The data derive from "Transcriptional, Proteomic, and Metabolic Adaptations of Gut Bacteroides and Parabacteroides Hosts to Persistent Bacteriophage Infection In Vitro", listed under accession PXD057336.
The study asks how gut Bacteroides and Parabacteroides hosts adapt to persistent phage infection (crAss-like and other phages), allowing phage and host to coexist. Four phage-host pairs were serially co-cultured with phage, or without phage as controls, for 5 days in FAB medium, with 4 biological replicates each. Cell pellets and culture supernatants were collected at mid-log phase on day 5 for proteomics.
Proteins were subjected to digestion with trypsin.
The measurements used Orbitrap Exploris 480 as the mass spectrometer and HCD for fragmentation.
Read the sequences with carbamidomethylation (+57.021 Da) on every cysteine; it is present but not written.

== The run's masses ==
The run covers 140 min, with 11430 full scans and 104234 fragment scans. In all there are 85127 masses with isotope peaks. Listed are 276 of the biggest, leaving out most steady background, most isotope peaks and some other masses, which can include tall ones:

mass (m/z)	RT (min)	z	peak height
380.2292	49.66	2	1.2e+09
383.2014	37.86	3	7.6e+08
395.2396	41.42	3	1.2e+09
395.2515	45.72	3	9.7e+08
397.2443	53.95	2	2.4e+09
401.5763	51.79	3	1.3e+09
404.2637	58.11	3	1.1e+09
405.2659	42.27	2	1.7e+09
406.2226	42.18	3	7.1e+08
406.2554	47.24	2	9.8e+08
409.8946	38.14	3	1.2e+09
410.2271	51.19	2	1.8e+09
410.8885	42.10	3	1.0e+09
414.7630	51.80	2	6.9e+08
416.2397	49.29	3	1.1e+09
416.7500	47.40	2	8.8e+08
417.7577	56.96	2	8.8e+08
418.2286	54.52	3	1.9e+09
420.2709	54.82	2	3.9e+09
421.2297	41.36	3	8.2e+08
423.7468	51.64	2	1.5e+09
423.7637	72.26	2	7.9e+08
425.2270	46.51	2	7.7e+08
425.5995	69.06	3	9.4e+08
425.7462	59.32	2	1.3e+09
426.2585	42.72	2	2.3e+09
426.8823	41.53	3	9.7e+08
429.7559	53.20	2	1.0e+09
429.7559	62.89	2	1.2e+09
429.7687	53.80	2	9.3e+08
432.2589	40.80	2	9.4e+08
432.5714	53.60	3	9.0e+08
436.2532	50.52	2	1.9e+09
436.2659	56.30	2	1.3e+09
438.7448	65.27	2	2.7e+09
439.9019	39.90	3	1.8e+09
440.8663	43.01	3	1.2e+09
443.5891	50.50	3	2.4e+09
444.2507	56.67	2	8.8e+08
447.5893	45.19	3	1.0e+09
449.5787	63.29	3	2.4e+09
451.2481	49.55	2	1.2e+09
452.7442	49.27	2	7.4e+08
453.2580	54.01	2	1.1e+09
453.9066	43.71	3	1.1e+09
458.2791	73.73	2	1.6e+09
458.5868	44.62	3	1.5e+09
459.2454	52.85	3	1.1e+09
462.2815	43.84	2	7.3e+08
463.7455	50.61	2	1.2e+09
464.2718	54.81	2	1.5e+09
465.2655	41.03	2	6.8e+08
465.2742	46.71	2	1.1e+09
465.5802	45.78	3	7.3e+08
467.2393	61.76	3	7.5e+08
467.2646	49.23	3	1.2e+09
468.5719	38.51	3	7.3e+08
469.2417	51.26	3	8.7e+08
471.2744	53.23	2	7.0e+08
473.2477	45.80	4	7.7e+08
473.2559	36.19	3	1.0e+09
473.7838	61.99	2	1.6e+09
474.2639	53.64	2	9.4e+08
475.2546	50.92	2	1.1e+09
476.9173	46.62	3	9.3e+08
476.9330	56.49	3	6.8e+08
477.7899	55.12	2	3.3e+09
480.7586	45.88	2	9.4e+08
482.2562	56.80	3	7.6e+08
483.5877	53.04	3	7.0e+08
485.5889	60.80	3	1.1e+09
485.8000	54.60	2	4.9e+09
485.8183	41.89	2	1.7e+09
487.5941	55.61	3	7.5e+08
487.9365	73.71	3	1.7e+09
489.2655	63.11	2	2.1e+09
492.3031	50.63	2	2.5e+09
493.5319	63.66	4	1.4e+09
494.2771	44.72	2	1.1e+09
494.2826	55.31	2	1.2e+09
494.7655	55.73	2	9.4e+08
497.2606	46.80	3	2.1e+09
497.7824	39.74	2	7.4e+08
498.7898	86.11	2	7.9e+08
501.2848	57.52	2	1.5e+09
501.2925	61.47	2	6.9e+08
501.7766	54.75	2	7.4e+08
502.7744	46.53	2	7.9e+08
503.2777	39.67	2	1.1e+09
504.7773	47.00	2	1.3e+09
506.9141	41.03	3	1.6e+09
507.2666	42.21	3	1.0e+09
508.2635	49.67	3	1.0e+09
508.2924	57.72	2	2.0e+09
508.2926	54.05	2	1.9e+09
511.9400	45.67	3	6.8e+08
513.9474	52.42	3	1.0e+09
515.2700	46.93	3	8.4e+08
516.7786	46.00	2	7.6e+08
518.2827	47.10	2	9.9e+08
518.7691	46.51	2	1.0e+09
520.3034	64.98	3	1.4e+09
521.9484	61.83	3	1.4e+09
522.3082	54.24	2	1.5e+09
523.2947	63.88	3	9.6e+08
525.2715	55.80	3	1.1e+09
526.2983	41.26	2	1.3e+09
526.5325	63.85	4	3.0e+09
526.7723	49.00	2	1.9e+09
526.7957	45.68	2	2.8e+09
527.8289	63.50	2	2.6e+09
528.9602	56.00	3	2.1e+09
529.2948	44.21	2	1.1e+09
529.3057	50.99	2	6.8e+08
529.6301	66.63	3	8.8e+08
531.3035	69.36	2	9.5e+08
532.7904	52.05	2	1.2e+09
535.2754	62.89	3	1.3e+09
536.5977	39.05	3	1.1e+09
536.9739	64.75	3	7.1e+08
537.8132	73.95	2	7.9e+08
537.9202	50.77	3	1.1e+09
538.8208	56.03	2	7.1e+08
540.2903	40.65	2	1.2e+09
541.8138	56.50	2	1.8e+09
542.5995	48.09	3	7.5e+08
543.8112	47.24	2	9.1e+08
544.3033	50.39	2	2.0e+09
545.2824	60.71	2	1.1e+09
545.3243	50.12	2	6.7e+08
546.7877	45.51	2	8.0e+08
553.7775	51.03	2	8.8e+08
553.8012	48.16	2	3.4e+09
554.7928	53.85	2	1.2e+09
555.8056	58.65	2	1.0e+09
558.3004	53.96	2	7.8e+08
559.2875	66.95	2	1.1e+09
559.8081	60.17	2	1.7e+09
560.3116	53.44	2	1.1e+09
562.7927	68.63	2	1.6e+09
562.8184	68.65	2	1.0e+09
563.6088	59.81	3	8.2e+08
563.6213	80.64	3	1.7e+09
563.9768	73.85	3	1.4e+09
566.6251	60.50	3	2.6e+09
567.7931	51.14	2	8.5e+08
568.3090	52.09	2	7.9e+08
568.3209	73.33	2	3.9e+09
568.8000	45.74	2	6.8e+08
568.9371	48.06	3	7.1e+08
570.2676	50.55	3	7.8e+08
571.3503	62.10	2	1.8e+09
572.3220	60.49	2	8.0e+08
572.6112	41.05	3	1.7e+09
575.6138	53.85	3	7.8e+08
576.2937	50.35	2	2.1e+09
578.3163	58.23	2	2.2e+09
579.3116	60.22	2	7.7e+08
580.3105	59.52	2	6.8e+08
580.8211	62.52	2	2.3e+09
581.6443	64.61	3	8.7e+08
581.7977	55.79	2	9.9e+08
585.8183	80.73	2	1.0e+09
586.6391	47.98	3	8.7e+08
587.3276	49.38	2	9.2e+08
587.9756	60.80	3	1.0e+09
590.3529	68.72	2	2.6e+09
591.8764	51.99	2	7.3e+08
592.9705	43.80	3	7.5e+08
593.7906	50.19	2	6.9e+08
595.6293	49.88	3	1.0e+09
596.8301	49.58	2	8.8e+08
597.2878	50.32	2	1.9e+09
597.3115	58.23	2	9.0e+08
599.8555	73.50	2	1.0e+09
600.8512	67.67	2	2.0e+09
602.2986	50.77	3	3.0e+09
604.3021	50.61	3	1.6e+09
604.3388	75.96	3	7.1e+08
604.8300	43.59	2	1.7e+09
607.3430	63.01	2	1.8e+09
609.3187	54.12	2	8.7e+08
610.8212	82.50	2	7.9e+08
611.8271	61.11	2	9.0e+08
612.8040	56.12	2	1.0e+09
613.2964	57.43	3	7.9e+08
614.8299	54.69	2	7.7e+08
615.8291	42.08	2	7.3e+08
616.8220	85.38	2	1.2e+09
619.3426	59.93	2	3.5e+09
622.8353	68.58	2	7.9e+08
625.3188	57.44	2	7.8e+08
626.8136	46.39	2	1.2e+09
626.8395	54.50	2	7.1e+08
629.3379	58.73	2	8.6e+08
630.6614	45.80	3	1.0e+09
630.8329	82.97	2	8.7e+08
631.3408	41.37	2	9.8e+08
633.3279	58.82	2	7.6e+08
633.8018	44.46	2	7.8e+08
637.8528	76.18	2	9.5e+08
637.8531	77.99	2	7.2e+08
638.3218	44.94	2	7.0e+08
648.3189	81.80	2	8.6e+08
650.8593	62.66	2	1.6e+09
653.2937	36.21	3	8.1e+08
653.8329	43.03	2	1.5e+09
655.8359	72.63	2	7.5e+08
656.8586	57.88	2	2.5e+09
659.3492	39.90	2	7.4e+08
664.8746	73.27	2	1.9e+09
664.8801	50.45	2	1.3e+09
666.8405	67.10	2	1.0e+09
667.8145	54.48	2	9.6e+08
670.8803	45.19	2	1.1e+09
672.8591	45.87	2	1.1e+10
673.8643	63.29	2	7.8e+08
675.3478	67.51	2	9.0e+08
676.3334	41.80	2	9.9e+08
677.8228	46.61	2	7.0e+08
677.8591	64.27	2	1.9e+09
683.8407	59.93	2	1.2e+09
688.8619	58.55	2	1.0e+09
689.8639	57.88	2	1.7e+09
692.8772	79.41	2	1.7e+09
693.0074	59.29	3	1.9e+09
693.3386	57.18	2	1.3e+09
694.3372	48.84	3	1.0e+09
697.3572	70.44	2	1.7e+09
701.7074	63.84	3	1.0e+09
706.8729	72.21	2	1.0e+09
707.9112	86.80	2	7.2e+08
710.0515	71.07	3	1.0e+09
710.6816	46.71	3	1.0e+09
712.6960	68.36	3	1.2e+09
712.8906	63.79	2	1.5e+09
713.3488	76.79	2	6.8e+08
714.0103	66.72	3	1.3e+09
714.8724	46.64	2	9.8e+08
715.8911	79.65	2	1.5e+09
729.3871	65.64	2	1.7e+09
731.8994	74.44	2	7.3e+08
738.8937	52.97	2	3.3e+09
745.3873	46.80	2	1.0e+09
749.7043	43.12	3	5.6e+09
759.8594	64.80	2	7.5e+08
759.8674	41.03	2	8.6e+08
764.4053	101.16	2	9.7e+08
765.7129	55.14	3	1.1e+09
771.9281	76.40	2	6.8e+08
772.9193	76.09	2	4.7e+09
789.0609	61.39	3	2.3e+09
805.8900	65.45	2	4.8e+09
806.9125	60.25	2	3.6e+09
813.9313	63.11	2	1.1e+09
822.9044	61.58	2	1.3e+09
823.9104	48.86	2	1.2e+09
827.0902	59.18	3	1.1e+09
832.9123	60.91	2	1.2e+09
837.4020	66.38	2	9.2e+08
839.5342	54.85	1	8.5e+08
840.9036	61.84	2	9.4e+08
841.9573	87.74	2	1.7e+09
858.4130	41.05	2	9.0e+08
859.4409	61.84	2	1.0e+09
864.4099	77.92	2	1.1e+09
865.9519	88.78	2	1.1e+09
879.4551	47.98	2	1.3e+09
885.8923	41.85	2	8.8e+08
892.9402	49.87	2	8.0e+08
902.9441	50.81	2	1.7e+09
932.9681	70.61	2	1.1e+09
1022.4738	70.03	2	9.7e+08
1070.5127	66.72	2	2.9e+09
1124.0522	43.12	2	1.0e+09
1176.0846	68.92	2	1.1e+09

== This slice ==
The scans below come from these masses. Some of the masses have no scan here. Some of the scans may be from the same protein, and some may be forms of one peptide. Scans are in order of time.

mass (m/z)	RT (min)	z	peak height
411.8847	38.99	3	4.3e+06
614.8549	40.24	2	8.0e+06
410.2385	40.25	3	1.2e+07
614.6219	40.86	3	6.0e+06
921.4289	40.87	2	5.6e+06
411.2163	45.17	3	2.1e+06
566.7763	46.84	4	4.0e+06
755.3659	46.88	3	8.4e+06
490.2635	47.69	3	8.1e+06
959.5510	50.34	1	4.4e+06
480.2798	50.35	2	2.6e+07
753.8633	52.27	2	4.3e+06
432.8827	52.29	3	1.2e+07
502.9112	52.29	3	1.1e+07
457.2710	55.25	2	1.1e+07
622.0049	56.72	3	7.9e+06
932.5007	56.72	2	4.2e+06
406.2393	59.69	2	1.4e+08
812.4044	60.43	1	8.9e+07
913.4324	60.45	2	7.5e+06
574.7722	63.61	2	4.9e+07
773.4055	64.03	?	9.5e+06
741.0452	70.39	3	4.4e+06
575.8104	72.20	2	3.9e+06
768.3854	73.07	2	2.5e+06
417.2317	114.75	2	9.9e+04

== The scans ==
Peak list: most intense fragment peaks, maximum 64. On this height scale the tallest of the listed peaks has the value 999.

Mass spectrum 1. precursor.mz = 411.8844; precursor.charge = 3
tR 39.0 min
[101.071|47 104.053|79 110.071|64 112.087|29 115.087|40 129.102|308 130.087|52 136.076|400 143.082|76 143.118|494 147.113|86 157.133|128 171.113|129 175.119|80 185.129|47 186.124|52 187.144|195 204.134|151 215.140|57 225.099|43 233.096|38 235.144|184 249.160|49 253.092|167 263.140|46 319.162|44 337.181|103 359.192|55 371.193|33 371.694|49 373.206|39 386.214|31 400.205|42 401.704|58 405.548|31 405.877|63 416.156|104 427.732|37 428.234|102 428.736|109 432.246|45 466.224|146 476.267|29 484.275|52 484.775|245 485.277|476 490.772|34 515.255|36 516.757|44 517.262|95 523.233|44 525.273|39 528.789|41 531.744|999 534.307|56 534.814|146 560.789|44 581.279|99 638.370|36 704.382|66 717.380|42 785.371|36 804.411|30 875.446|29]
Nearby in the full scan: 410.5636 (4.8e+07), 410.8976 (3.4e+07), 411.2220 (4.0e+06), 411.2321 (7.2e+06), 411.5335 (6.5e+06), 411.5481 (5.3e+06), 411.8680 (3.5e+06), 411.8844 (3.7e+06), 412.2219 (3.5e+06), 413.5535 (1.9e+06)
Peptide call: DHYLSGKLDGK isolated at M+1 (confidence 0.90)
Protein: Lipoprotein (DW712_20775, A0A414L1P4, Bacteroides intestinalis)
Fragment annotation: 110.071 (imm(H)), 129.102 (y1-H2O), 130.087 (y1-NH3), 136.076 (imm(Y)), 147.113 (y1), 186.124 (y2-H2O), 204.134 (y2), 225.099 (a2), 253.092 (b2), 319.162 (y3), 373.206 (y10+++), 405.548 (parent-H2O+++), 405.877 (parent-NH3+++), 416.156 (b3), 432.246 (y4), 490.772 (y9++), 515.255 (b9++)

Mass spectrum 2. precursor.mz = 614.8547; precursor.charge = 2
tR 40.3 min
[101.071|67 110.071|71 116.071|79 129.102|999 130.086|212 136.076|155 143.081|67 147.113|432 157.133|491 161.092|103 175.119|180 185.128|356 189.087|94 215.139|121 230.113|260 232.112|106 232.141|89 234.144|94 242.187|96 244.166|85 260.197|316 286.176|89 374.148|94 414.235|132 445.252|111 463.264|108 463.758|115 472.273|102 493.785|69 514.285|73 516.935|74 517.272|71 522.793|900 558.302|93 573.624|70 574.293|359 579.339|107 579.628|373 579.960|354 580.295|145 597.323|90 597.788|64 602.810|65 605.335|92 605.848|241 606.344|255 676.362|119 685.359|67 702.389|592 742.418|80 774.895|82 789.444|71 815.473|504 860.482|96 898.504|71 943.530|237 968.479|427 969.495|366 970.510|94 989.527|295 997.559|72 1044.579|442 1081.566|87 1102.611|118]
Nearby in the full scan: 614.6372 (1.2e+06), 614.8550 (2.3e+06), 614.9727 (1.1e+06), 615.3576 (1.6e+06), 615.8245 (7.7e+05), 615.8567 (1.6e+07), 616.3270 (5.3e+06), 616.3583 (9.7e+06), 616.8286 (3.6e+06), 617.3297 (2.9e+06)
Peptide call: AITQLKENVGR (confidence 0.99)
Protein: Tryptophan synthase alpha chain (trpA, A0A6N2US56, Bacteroides intestinalis)
Fragment annotation: 101.071 (imm(Q)), 157.133 (a2), 175.119 (y1), 185.128 (b2), 215.139 (internal IT), 230.113 (internal TQ), 232.141 (y2), 242.187 (internal LK), 286.176 (b3), 414.235 (b4), 445.252 (y4), 463.264 (y8-H2O++), 463.758 (y8-NH3++), 472.273 (y8++), 514.285 (y9-NH3++), 522.793 (y9++), 574.293 (y5), 579.339 (y10++), 605.848 (parent-H2O++), 606.344 (parent-NH3++), 685.359 (y6-NH3), 702.389 (y6), 815.473 (y7), 898.504 (b8), 943.530 (y8), 997.559 (b9), 1044.579 (y9)

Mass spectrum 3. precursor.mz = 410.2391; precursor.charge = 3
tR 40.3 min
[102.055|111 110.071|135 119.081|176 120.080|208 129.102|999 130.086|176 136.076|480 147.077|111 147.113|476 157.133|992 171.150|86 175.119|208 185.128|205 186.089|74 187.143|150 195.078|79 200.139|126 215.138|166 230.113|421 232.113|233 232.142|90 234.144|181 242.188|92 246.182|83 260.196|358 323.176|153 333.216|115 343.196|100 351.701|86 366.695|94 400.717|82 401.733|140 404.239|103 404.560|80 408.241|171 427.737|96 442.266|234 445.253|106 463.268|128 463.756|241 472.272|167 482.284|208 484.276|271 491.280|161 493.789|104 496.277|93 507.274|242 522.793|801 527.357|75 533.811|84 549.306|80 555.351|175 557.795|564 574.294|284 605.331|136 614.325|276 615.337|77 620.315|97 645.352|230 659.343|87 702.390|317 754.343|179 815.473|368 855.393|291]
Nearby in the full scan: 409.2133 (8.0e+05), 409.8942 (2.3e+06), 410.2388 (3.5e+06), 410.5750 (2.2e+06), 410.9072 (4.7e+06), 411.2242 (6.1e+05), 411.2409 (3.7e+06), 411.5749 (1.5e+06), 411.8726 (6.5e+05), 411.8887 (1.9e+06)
Same neutral mass as scan 2, at another charge and at about the same time. The peaks in common include that scan's y1, y2, y4, y5, y6, y7, y8++ and y9++.
Peptide call: AITQLKENVGR (confidence 0.99)
Protein: Tryptophan synthase alpha chain (trpA, A0A6N2US56, Bacteroides intestinalis)
Fragment annotation: 102.055 (imm(E)), 157.133 (a2), 175.119 (y1), 185.128 (b2), 232.142 (y2), 343.196 (internal ITQ), 351.701 (y6++), 404.239 (parent-H2O+++), 404.560 (parent-NH3+++), 408.241 (y7++), 445.253 (y4), 463.268 (y8-H2O++), 463.756 (y8-NH3++), 472.272 (y8++), 522.793 (y9++), 574.294 (y5), 702.390 (y6), 815.473 (y7)
Looks chimeric with: KIEAIANSAVSK (3+), giving 147.113 (y1), 234.144 (y2), 242.188 (b2), 333.216 (y3), 442.266 (b4), 491.280 (y5), 555.351 (b5)

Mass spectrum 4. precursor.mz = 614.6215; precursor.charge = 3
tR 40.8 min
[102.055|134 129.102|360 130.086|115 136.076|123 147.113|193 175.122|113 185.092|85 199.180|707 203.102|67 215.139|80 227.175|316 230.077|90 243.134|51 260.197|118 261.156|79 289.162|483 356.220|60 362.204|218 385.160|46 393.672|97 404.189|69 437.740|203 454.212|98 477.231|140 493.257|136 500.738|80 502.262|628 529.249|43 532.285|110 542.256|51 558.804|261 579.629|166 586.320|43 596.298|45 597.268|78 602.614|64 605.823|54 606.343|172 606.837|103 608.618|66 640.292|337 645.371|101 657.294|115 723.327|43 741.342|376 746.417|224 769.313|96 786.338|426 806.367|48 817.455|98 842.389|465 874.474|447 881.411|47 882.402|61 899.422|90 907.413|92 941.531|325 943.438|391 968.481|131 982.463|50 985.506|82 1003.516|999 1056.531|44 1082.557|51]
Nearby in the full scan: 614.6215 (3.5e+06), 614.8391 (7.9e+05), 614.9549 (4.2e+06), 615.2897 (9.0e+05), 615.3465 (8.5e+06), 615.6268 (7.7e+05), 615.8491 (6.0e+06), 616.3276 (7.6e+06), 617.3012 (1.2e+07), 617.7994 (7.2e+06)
Peptide call: DNNKGQELTTTYDTGGK (confidence 0.99)
Protein: Lipoprotein (DW712_20775, A0A414L1P4, Bacteroides intestinalis)
Fragment annotation: 102.055 (imm(E)), 129.102 (y1-H2O), 130.086 (y1-NH3), 136.076 (imm(Y)), 147.113 (y1), 230.077 (b2), 261.156 (y3), 362.204 (y4), 385.160 (b7-NH3++), 393.672 (b7++), 477.231 (y5), 500.738 (b9++), 542.256 (b10-H2O++), 608.618 (parent-H2O+++), 640.292 (y6), 657.294 (b6), 723.327 (y7-H2O), 741.342 (y7), 769.313 (b7-NH3), 786.338 (b7), 842.389 (y8), 881.411 (b8-H2O), 882.402 (b8-NH3), 899.422 (b8), 943.438 (y9), 982.463 (b9-H2O)
Looks chimeric with: LIEGATLKDNR (2+), giving 227.175 (b2), 289.162 (y2), 356.220 (b3), 404.189 (y3), 532.285 (y4), 645.371 (y5), 746.417 (y6), 817.455 (y7), 874.474 (y8), 941.531 (b9), 1003.516 (y9)

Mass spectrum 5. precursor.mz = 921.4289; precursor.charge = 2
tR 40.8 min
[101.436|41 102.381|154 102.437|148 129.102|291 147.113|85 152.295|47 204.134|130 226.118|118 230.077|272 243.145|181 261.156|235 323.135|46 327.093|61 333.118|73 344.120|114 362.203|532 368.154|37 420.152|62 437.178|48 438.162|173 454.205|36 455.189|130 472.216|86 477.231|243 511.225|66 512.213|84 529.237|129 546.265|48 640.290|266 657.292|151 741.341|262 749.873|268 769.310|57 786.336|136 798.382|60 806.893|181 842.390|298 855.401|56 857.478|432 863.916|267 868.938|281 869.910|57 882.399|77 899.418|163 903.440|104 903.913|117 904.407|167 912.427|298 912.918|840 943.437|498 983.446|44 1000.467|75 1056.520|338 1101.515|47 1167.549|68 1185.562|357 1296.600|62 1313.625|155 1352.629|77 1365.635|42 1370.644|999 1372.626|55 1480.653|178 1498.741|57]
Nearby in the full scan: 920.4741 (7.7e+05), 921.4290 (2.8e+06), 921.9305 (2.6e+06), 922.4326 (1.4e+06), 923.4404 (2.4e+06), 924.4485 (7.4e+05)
The same neutral mass as scan 4, in a different charge state and at about the same time. Recurring here: that scan's y1, y3, y4, y5, y6, y7, y8 and y9.
Peptide call: DNNKGQELTTTYDTGGK (confidence 0.99)
Protein: Lipoprotein (DW712_20775, A0A414L1P4, Bacteroides intestinalis)
Fragment annotation: 129.102 (y1-H2O), 147.113 (y1), 204.134 (y2), 230.077 (b2), 243.145 (y3-H2O), 261.156 (y3), 327.093 (b3-NH3), 344.120 (b3), 362.203 (y4), 454.205 (b4-H2O), 455.189 (b4-NH3), 472.216 (b4), 477.231 (y5), 511.225 (b5-H2O), 512.213 (b5-NH3), 529.237 (b5), 640.290 (y6), 657.292 (b6), 741.341 (y7), 749.873 (y14++), 769.310 (b7-NH3), 786.336 (b7), 798.382 (y15-NH3++), 806.893 (y15++), 842.390 (y8), 855.401 (y16-NH3++), 863.916 (y16++), 882.399 (b8-NH3), 899.418 (b8), 912.427 (parent-H2O++), 912.918 (parent-NH3++), 943.437 (y9), 983.446 (b9-NH3), 1000.467 (b9), 1056.520 (y10), 1101.515 (b10), 1167.549 (y11-H2O), 1185.562 (y11), 1296.600 (y12-NH3), 1313.625 (y12), 1352.629 (y13-H2O), 1365.635 (b12), 1370.644 (y13), 1480.653 (b13), 1498.741 (y14)

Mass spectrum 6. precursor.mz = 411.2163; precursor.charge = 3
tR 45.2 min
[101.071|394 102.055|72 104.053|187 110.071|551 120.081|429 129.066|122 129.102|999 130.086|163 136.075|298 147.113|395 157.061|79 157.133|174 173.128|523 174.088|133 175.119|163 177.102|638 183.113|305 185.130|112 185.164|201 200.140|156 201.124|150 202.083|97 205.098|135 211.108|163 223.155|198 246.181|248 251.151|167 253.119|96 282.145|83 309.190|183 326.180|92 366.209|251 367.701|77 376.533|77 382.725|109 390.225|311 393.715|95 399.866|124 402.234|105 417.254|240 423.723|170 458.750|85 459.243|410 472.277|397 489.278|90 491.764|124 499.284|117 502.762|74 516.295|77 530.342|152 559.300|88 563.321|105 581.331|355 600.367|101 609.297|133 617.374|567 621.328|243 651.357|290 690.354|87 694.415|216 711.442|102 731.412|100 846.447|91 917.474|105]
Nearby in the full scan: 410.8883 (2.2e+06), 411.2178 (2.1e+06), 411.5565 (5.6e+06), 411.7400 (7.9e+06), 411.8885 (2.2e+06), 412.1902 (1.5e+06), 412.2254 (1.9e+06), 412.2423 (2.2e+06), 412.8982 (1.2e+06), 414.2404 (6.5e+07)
Peptide call: NSLLNEWIDK (confidence 0.65); or something else (confidence 0.35)
Protein: Tail specific protease domain-containing protein (K0H07_13815, A0AAW4Z8V8, Bacteroides thetaiotaomicron), if the peptide is right
Fragment annotation: 102.055 (imm(E)), 129.102 (y1-H2O), 130.086 (y1-NH3), 147.113 (y1), 174.088 (a2), 202.083 (b2), 459.243 (y7++), 559.300 (y9++), 690.354 (y5), 917.474 (y7)

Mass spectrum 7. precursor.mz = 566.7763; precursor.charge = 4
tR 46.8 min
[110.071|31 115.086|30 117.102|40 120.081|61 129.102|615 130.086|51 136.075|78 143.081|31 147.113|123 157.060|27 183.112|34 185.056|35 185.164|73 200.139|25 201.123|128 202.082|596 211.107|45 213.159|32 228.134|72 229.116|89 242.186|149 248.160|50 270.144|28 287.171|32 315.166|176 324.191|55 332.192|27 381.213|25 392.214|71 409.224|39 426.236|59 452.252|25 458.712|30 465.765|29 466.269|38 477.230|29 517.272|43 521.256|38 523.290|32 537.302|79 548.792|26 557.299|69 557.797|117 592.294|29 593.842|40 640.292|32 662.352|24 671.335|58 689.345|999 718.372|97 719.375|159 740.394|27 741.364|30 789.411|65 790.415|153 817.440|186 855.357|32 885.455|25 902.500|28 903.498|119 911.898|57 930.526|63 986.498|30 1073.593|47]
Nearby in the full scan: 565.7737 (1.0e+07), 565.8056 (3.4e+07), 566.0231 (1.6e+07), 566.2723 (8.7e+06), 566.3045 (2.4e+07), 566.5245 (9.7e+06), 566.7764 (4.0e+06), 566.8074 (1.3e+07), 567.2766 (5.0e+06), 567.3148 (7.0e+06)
Against scan 5, this peptide measures about 422.23 Da heavier. Recurring here: that scan's y1, y5 and y6.
Peptide call: FFKDNNKGQELTTTYDTGGK (confidence 0.60); or something else (confidence 0.40)
Protein: Lipoprotein (DW712_20775, A0A414L1P4, Bacteroides intestinalis), if the peptide is right
Fragment annotation: 120.081 (imm(F)), 129.102 (y1-H2O), 130.086 (y1-NH3), 136.075 (imm(Y)), 147.113 (y1), 477.230 (y5), 640.292 (y6), 741.364 (y14-NH3++)
Looks chimeric with: EVLAGSEIGQK (2+), giving 229.116 (b2), 332.192 (y3), 718.372 (y7), 789.411 (y8), 902.500 (y9)

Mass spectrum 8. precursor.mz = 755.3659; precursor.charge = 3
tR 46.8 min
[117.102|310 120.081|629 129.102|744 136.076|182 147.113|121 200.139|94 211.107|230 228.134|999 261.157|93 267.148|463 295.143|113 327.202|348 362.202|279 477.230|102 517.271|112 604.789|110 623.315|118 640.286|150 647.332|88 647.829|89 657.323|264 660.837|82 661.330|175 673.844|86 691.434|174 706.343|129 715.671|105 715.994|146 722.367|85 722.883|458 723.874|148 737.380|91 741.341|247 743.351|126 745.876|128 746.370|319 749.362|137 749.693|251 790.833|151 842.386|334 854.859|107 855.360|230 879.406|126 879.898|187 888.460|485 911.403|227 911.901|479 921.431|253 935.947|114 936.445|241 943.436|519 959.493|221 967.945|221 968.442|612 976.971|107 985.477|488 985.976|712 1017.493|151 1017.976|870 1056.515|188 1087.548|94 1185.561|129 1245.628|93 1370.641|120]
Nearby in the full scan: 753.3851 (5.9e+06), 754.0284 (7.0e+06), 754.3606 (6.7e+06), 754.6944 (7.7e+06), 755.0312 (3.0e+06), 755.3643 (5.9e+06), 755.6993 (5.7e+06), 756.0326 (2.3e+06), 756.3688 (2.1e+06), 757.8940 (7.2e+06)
Against scan 5, the neutral mass is about 422.23 Da heavier. Recurring here: that scan's y5, y6, y7, y8, y9, y10, y11 and y13.
Peptide call: FFKDNNKGQELTTTYDTGGK (confidence 0.99)
Protein: Lipoprotein (DW712_20775, A0A414L1P4, Bacteroides intestinalis)
Fragment annotation: 120.081 (imm(F)), 129.102 (y1-H2O), 136.076 (imm(Y)), 147.113 (y1), 261.157 (y3), 267.148 (a2), 295.143 (b2), 362.202 (y4), 477.230 (y5), 604.789 (b10++), 640.286 (y6), 657.323 (y18+++), 661.330 (b11++), 706.343 (y19+++), 741.341 (y7), 749.362 (parent-H2O+++), 749.693 (parent-NH3+++), 842.386 (y8), 921.431 (y17++), 943.436 (y9), 976.971 (y18-NH3++), 985.477 (y18++), 985.976 (y18++ isotope), 1056.515 (y10), 1185.561 (y11), 1370.641 (y13)

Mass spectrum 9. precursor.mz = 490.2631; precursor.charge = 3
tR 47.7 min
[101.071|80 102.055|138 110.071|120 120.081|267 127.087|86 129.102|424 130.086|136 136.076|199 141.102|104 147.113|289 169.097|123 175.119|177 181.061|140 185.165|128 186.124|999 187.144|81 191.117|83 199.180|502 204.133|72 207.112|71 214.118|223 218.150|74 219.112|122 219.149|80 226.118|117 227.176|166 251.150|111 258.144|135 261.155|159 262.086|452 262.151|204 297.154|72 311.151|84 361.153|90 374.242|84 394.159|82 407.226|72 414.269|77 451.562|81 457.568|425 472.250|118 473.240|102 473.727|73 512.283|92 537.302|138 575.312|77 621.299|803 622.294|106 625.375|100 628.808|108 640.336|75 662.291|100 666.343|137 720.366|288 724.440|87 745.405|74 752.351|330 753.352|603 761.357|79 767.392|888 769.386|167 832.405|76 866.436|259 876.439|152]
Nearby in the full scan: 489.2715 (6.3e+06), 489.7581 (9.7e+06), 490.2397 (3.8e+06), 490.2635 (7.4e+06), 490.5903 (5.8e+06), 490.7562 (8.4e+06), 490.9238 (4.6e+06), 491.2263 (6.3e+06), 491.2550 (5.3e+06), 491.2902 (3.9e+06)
Peptide call: ILYFADRAHYAK isolated at M+1 (confidence 0.30); or something else (confidence 0.70)
Fragment annotation: 110.071 (imm(H)), 120.081 (imm(F)), 129.102 (y1-H2O), 130.086 (y1-NH3), 136.076 (imm(Y)), 147.113 (y1), 199.180 (a2), 218.150 (y2), 227.176 (b2), 537.302 (b4), 621.299 (y10++), 745.405 (y6)

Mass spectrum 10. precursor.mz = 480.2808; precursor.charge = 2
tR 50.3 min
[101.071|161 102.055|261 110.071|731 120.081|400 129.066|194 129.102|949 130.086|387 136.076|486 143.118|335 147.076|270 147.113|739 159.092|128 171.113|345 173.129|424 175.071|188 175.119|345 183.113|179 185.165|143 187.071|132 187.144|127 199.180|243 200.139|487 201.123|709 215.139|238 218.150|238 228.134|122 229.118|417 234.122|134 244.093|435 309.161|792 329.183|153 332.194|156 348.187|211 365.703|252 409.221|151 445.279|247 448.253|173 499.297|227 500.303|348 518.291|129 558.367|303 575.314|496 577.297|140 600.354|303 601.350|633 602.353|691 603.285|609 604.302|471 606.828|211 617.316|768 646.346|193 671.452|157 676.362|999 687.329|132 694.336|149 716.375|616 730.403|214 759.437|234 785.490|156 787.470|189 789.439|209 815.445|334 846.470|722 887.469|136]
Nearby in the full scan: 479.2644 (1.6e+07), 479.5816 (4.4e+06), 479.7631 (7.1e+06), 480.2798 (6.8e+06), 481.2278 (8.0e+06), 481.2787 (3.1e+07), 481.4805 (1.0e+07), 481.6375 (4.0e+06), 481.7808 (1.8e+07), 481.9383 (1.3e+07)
Peptide call: IGITGGIGSGK (confidence 0.99)
Protein: Dephospho-CoA kinase (coaE, Q89YY6, Bacteroides thetaiotaomicron)
Fragment annotation: 129.102 (y1-H2O), 130.086 (y1-NH3), 143.118 (a2), 147.113 (y1), 171.113 (b2), 228.134 (internal GGI), 329.183 (internal GITG), 348.187 (y4), 499.297 (b6), 518.291 (y6), 575.314 (y7), 676.362 (y8), 789.439 (y9), 846.470 (y10)

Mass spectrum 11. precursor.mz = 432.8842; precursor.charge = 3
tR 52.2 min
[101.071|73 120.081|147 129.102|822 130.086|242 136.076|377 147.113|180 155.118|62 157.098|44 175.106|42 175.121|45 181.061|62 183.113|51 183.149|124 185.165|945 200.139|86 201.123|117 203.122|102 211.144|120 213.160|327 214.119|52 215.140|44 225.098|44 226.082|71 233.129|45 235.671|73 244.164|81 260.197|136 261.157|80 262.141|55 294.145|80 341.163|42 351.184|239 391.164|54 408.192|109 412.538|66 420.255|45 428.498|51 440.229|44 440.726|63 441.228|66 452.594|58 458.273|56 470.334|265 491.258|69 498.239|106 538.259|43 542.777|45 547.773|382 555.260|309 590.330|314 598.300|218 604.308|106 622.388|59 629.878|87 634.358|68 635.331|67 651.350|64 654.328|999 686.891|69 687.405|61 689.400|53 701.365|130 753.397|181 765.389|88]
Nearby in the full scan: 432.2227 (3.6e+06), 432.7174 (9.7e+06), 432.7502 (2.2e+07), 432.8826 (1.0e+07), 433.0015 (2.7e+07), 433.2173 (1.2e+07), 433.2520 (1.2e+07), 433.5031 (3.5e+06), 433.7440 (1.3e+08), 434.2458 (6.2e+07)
Peptide call: TTVDREFSWR (confidence 0.90)
Protein: Lipoprotein (DW712_20775, A0A414L1P4, Bacteroides intestinalis)
Fragment annotation: 120.081 (imm(F)), 175.106 (a2), 175.121 (y1), 440.726 (y6++), 441.228 (y6++ isotope), 498.239 (y7++), 547.773 (y8++), 598.300 (y9++)
Looks chimeric with: LVVFM[+15.9949]NK (2+), giving 147.113 (y1), 213.160 (b2), 261.157 (y2), 408.192 (y3), 555.260 (y4), 654.328 (y5), 753.397 (y6)

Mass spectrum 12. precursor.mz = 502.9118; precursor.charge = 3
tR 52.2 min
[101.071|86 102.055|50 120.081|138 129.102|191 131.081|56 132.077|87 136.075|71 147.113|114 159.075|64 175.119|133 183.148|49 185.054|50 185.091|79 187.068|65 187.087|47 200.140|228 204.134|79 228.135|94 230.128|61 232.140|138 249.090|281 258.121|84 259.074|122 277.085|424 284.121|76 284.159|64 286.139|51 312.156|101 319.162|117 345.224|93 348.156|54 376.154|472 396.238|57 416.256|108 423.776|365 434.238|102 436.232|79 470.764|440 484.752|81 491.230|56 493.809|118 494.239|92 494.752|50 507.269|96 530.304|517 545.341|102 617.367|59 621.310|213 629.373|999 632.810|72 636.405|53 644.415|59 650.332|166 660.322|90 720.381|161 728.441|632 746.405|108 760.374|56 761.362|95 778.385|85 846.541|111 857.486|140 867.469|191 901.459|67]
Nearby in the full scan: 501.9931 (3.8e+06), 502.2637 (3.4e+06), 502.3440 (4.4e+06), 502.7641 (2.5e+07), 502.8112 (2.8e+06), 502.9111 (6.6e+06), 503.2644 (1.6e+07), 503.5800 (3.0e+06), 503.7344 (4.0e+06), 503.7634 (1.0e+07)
Peptide call: NQDNEDFVEKLR (confidence 0.90)
Protein: Glycosyltransferase family 4 protein (DWX27_06875, A0AAQ0RTP4, Bacteroides intestinalis)
Fragment annotation: 101.071 (imm(Q)), 102.055 (imm(E)), 120.081 (imm(F)), 175.119 (y1), 200.140 (y3-NH3++), 396.238 (y6++), 545.341 (y4), 632.810 (y10++), 644.415 (y5)
Looks chimeric with: M[+15.9949]EVVNALGR (2+), giving 232.140 (y2), 277.085 (b2), 345.224 (y3), 376.154 (b3), 530.304 (y5), 629.373 (y6), 728.441 (y7), 857.486 (y8)

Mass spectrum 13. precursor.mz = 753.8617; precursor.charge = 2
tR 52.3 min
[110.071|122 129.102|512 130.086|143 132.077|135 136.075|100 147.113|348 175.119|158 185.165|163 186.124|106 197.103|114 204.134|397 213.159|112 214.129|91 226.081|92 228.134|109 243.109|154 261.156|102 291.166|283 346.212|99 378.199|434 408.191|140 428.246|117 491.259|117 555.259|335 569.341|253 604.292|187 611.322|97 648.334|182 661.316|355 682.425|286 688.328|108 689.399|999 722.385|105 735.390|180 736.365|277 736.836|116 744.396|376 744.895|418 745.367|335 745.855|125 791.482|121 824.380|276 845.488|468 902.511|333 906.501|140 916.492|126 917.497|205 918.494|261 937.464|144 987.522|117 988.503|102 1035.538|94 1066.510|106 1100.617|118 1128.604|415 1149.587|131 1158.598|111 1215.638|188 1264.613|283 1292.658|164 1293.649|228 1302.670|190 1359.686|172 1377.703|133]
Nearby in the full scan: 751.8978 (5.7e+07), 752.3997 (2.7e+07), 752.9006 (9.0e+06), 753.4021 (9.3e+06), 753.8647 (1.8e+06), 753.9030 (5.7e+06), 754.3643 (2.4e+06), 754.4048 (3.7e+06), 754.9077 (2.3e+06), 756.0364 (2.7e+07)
Peptide call: NQDNEDFVEKLR (confidence 0.90)
Protein: Glycosyltransferase family 4 protein (DWX27_06875, A0AAQ0RTP4, Bacteroides intestinalis)
Fragment annotation: 175.119 (y1), 226.081 (b2-NH3), 243.109 (b2), 688.328 (y11-NH3++), 791.482 (y6), 906.501 (y7), 1035.538 (y8), 1149.587 (y9), 1264.613 (y10)

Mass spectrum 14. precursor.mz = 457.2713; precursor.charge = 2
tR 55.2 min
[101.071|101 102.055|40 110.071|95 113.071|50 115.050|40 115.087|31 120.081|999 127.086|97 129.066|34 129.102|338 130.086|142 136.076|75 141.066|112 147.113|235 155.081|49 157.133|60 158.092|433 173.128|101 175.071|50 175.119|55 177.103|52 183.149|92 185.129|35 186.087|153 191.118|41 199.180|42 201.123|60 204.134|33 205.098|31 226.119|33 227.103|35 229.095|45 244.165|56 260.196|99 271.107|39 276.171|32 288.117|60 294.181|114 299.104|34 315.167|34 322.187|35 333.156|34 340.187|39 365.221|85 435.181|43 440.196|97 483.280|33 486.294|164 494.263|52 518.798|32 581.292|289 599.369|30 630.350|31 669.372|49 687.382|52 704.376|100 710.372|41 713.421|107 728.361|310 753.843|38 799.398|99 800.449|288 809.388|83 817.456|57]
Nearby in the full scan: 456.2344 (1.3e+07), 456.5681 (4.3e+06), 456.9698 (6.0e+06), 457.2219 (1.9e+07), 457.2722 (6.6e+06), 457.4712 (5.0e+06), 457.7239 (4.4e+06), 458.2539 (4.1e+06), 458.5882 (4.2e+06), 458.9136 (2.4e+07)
Peptide call: ISNLPELK (confidence 0.99)
Protein: Transcription-repair-coupling factor (mfd, A0A6N2SUJ3, Bacteroides intestinalis)
Fragment annotation: 102.055 (imm(E)), 129.102 (y1-H2O), 130.086 (y1-NH3), 147.113 (y1), 173.128 (a2), 201.123 (b2), 260.196 (y2), 315.167 (b3), 486.294 (y4), 599.369 (y5), 713.421 (y6), 800.449 (y7)
Looks chimeric with: NAFSEAFK (2+), giving 186.087 (b2), 294.181 (y2), 333.156 (b3), 494.263 (y4), 581.292 (y5), 728.361 (y6), 799.398 (y7)

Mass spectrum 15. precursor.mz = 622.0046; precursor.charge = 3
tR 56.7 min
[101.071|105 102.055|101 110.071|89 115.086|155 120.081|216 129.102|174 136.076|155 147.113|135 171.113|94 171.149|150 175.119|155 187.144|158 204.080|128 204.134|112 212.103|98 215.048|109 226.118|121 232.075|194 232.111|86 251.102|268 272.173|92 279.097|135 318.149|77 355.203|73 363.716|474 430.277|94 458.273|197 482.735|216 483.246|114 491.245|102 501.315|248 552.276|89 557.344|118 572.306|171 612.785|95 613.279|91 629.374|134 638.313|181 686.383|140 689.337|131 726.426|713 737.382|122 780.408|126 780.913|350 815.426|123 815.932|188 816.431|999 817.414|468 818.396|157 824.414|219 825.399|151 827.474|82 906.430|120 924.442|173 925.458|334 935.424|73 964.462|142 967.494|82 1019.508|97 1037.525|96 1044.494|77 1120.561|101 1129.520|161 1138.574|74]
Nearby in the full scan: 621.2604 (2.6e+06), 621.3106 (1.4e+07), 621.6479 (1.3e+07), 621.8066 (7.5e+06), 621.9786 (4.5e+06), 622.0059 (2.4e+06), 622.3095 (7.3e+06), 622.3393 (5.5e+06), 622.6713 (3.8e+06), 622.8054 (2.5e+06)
Peptide call: IQTVHDETLTPQAIAAR (confidence 0.90)
Protein: Transcription-repair-coupling factor (mfd, A0A6N2SUJ3, Bacteroides intestinalis)
Fragment annotation: 101.071 (imm(Q)), 102.055 (imm(E)), 110.071 (imm(H)), 175.119 (y1), 355.203 (y7-NH3++), 363.716 (y7++), 430.277 (y4), 501.315 (y5), 629.374 (y6), 726.426 (y7), 827.474 (y8), 906.430 (b8-H2O), 924.442 (b8), 1019.508 (b9-H2O), 1037.525 (b9), 1120.561 (b10-H2O), 1138.574 (b10)
Looks chimeric with: IGM[+15.9949]TSVFSAEGK (2+), giving 147.113 (y1), 171.113 (b2), 204.134 (y2), 318.149 (b3), 491.245 (y5), 638.313 (y6), 737.382 (y7), 824.414 (y8), 925.458 (y9), 1129.520 (y11)

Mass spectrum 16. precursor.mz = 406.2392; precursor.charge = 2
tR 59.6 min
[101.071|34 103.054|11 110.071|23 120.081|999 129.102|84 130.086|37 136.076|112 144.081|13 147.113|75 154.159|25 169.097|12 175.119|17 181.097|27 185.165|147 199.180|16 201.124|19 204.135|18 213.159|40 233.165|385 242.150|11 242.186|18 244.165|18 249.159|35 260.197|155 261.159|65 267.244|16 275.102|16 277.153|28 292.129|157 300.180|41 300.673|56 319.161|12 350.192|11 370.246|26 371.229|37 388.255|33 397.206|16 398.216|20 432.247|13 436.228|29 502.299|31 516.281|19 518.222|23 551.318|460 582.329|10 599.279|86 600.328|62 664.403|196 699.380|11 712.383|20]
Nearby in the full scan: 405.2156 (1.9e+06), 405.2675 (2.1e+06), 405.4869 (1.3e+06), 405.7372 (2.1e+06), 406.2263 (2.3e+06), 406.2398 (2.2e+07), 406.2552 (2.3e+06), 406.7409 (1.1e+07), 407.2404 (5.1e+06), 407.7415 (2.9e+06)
Peptide call: FLGFSIK (confidence 0.40); or something else (confidence 0.60)
Protein: Reverse transcriptase (RNA-dependent DNA polymerase) (BILFYP9_02888, A0A6N2VYW1, Bacteroides intestinalis), if the peptide is right
Fragment annotation: 120.081 (imm(F)), 129.102 (y1-H2O), 130.086 (y1-NH3), 147.113 (y1), 201.124 (internal SI), 233.165 (a2), 242.186 (y2-H2O), 260.197 (y2), 261.159 (b2), 292.129 (internal GFS), 551.318 (y5), 664.403 (y6)

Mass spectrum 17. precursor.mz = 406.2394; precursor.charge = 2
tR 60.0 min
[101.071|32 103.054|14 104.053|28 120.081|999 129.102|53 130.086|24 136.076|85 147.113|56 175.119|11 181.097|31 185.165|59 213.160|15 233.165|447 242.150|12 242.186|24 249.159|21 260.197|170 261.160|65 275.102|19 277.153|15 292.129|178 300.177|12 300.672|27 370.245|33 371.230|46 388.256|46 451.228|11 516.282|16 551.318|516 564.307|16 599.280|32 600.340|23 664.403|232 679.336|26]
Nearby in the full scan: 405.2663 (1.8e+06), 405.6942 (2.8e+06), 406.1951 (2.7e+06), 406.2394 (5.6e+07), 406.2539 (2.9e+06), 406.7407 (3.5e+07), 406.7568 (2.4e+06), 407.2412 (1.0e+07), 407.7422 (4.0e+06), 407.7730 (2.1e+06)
Peptide call: FLGFSIK (confidence 0.55); or something else (confidence 0.45)
Protein: Reverse transcriptase (RNA-dependent DNA polymerase) (BILFYP9_02888, A0A6N2VYW1, Bacteroides intestinalis), if the peptide is right
Fragment annotation: 120.081 (imm(F)), 129.102 (y1-H2O), 130.086 (y1-NH3), 147.113 (y1), 233.165 (a2), 242.186 (y2-H2O), 260.197 (y2), 261.160 (b2), 292.129 (internal GFS), 551.318 (y5), 664.403 (y6)

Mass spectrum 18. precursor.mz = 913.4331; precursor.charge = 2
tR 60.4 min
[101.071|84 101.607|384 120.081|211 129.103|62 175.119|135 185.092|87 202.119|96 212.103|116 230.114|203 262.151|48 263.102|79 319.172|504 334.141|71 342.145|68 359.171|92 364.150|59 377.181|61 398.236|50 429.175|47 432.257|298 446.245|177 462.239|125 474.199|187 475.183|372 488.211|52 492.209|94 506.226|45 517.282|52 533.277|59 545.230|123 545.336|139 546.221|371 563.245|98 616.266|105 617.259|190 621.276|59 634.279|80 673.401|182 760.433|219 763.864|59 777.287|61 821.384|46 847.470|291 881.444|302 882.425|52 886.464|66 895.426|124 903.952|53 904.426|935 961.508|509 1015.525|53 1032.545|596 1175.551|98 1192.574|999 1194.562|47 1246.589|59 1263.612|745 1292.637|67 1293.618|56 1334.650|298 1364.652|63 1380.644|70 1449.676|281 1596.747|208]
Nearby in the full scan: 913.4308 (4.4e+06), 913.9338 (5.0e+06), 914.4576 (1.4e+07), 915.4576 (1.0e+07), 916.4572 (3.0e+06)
Peptide call: QTFDAACANSSGAIIGSR (confidence 0.99)
Protein: Tryptophan synthase alpha chain (trpA, A0A6N2US56, Bacteroides intestinalis)
Fragment annotation: 101.071 (a1), 120.081 (imm(F)), 175.119 (y1), 202.119 (a2), 212.103 (b2-H2O), 230.114 (b2), 262.151 (y2), 263.102 (internal FD), 319.172 (y3), 334.141 (internal FDA), 359.171 (b3-H2O), 364.150 (internal TFD), 377.181 (b3), 432.257 (y4), 474.199 (b4-H2O), 475.183 (b4-NH3), 492.209 (b4), 545.230 (b5-H2O), 545.336 (y5), 546.221 (b5-NH3), 563.245 (b5), 617.259 (b6-NH3), 634.279 (b6), 673.401 (y7), 760.433 (y8), 777.287 (b7-NH3), 847.470 (y9), 904.426 (parent-H2O++), 961.508 (y10), 1015.525 (y11-NH3), 1032.545 (y11), 1175.551 (y12-NH3), 1192.574 (y12), 1246.589 (y13-NH3), 1263.612 (y13), 1334.650 (y14), 1449.676 (y15), 1596.747 (y16)
Looks chimeric with: ALDSFSGKDQM[+15.9949]IAPAMK (2+), giving 446.245 (y4), 517.282 (y5), 1292.637 (y12), 1380.644 (b13)

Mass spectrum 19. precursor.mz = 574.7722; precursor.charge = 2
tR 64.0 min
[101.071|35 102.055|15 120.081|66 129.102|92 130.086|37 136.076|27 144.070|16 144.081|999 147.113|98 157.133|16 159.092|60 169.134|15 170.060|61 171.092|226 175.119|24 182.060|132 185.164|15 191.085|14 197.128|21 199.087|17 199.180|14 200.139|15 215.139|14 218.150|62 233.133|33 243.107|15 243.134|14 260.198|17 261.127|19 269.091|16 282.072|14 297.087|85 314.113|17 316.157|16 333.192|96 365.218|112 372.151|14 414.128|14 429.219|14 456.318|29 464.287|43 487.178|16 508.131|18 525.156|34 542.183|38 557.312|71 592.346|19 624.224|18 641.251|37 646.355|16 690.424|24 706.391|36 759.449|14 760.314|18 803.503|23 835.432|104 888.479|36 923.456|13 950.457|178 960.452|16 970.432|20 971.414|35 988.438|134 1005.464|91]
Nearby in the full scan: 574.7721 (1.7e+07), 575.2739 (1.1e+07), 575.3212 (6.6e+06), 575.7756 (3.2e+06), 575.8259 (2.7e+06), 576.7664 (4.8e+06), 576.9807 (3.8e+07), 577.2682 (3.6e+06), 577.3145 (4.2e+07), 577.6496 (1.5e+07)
Peptide call: not identified

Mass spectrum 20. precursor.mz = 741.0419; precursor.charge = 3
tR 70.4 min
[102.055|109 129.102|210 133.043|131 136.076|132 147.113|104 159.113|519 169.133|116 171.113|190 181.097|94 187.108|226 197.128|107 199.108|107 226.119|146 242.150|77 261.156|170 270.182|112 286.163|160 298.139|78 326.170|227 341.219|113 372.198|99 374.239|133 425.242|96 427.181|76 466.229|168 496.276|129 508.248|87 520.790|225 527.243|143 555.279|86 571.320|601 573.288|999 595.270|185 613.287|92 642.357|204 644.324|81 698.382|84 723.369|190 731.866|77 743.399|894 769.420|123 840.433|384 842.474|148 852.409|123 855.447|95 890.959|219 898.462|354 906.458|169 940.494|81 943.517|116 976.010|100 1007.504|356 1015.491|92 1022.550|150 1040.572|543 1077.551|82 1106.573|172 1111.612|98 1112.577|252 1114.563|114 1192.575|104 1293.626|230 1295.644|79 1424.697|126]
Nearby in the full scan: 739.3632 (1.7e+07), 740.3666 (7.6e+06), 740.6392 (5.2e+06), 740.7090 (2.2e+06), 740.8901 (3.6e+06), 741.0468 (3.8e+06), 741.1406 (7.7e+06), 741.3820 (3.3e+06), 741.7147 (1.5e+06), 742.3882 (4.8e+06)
Peptide call: LQKGEEGLCVVTYPDALAEK isolated at M+1 (confidence 0.90)
Protein: Transcription-repair-coupling factor (mfd, A0A6N2SUJ3, Bacteroides intestinalis)
Fragment annotation: 102.055 (imm(E)), 129.102 (y1-H2O), 133.043 (imm(C(cam))), 136.076 (imm(Y)), 147.113 (y1), 242.150 (b2), 372.198 (y7++), 508.248 (b9++), 743.399 (y7), 906.458 (y8), 1007.504 (y9), 1015.491 (b9), 1106.573 (y10), 1114.563 (b10)

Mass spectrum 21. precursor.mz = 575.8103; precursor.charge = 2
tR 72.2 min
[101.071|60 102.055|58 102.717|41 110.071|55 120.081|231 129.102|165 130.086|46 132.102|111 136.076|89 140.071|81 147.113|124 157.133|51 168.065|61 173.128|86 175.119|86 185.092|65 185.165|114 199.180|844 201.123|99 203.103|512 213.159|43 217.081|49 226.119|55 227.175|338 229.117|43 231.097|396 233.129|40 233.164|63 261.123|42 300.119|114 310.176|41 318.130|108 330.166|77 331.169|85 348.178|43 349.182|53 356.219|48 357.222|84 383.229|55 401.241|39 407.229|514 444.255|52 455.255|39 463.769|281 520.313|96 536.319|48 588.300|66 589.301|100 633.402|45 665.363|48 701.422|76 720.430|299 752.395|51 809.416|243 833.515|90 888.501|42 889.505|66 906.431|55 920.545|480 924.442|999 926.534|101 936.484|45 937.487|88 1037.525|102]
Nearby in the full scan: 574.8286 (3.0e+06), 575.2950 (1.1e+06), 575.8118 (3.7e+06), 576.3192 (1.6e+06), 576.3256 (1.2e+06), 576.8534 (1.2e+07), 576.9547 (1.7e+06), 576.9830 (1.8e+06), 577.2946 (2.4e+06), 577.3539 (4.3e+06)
Peptide call: LIDGSEFTLR (confidence 0.99)
Protein: Transcription-repair-coupling factor (mfd, A0A6N2SUJ3, Bacteroides intestinalis)
Fragment annotation: 102.055 (imm(E)), 120.081 (imm(F)), 175.119 (y1), 199.180 (a2), 227.175 (b2), 536.319 (y4), 665.363 (y5), 752.395 (y6), 809.416 (y7), 906.431 (y8-H2O), 924.442 (y8), 1037.525 (y9)
Looks chimeric with: TESISLLPYK (2+), giving 147.113 (y1), 231.097 (b2), 310.176 (y2), 318.130 (b3), 407.229 (y3), 520.313 (y4), 720.430 (y6), 833.515 (y7), 920.545 (y8)

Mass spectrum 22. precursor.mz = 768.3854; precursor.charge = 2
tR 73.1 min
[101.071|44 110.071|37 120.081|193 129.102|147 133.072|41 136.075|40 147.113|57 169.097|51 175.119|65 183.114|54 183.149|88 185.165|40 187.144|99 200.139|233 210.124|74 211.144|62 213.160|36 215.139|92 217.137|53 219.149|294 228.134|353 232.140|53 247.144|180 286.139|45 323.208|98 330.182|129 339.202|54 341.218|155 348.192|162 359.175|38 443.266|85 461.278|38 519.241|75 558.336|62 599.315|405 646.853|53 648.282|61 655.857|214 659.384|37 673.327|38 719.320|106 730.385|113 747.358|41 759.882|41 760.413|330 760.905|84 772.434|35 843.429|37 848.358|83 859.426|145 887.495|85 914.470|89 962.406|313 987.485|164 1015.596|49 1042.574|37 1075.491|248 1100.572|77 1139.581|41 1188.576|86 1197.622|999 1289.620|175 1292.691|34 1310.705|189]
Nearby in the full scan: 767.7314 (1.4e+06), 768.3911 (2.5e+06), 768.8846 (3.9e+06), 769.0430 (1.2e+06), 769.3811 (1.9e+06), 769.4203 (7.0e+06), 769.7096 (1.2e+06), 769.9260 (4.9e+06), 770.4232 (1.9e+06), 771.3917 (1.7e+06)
Peptide call: FVTLLNEAEGDAEK (confidence 0.99)
Protein: Tryptophan synthase alpha chain (trpA, A0A6N2US56, Bacteroides intestinalis)
Fragment annotation: 120.081 (imm(F)), 129.102 (y1-H2O), 147.113 (y1), 219.149 (a2), 247.144 (b2), 330.182 (b3-H2O), 341.218 (internal LLN), 348.192 (b3), 443.266 (b4-H2O), 461.278 (b4), 519.241 (y5), 648.282 (y6), 719.320 (y7), 848.358 (y8), 962.406 (y9), 1075.491 (y10), 1188.576 (y11), 1289.620 (y12)

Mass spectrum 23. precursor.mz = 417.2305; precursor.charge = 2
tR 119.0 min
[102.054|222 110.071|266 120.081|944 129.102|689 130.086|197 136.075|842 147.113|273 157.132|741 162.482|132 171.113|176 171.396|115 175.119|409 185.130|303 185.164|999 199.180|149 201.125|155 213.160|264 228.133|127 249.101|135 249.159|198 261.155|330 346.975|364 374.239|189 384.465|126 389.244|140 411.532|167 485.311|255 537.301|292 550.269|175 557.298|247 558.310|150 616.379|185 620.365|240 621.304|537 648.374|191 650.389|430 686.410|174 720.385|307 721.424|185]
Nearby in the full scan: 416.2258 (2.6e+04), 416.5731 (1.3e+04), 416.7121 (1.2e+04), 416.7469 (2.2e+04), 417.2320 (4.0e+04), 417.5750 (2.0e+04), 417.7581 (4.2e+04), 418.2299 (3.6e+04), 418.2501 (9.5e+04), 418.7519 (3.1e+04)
Peptide call: unassigned

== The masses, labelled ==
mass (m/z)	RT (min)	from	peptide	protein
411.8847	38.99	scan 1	DHYLSGKLDGK isolated at M+1	Lipoprotein (A0A414L1P4)
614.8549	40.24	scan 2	AITQLKENVGR	trpA
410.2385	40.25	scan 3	AITQLKENVGR	trpA
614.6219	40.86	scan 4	DNNKGQELTTTYDTGGK	Lipoprotein (A0A414L1P4)
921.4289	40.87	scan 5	DNNKGQELTTTYDTGGK	Lipoprotein (A0A414L1P4)
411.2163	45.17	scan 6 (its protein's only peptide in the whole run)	NSLLNEWIDK (uncertain)	Tail specific protease domain-containing protein (A0AAW4Z8V8), if the peptide is right (rests on one peptide)
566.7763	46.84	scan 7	FFKDNNKGQELTTTYDTGGK (uncertain)	Lipoprotein (A0A414L1P4), if the peptide is right
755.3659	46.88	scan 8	FFKDNNKGQELTTTYDTGGK	Lipoprotein (A0A414L1P4)
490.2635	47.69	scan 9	ILYFADRAHYAK isolated at M+1 (only a guess)	-
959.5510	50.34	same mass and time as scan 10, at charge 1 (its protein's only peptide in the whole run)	IGITGGIGSGK	coaE (rests on one peptide)
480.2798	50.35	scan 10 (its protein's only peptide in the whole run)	IGITGGIGSGK	coaE (rests on one peptide)
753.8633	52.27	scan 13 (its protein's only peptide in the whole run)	NQDNEDFVEKLR	Glycosyltransferase family 4 protein (A0AAQ0RTP4) (rests on one peptide)
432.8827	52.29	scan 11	TTVDREFSWR	Lipoprotein (A0A414L1P4)
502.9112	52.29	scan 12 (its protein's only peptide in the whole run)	NQDNEDFVEKLR	Glycosyltransferase family 4 protein (A0AAQ0RTP4) (rests on one peptide)
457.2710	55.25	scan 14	ISNLPELK	mfd
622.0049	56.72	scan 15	IQTVHDETLTPQAIAAR	mfd
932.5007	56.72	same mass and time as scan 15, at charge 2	IQTVHDETLTPQAIAAR	mfd
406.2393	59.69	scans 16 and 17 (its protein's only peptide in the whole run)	FLGFSIK (uncertain)	Reverse transcriptase (RNA-dependent DNA polymerase) (A0A6N2VYW1), if the peptide is right (rests on one peptide)
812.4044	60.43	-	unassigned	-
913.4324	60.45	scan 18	QTFDAACANSSGAIIGSR	trpA
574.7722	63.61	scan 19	unassigned	-
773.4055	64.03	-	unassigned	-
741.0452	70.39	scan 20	LQKGEEGLCVVTYPDALAEK isolated at M+1	mfd
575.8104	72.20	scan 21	LIDGSEFTLR	mfd
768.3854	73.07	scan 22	FVTLLNEAEGDAEK	trpA
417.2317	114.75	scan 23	unassigned	-

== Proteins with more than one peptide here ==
- Scans 1, 4, 5, 8 and 11: 4 peptides of Lipoprotein (DW712_20775, A0A414L1P4, Bacteroides intestinalis). These scans cover residues 60-89 and 117-127 of its 139 residues. Scan 7 may belong here too.
- Scans 2, 3, 18 and 22: 3 peptides of Tryptophan synthase alpha chain (trpA, A0A6N2US56, Bacteroides intestinalis). These scans cover residues 216-258 of its 258 residues.
- Scans 14, 15, 20 and 21: 4 peptides of Transcription-repair-coupling factor (mfd, A0A6N2SUJ3, Bacteroides intestinalis). These scans cover residues 114-133, 269-285, 299-308 and 783-790 of its 1131 residues.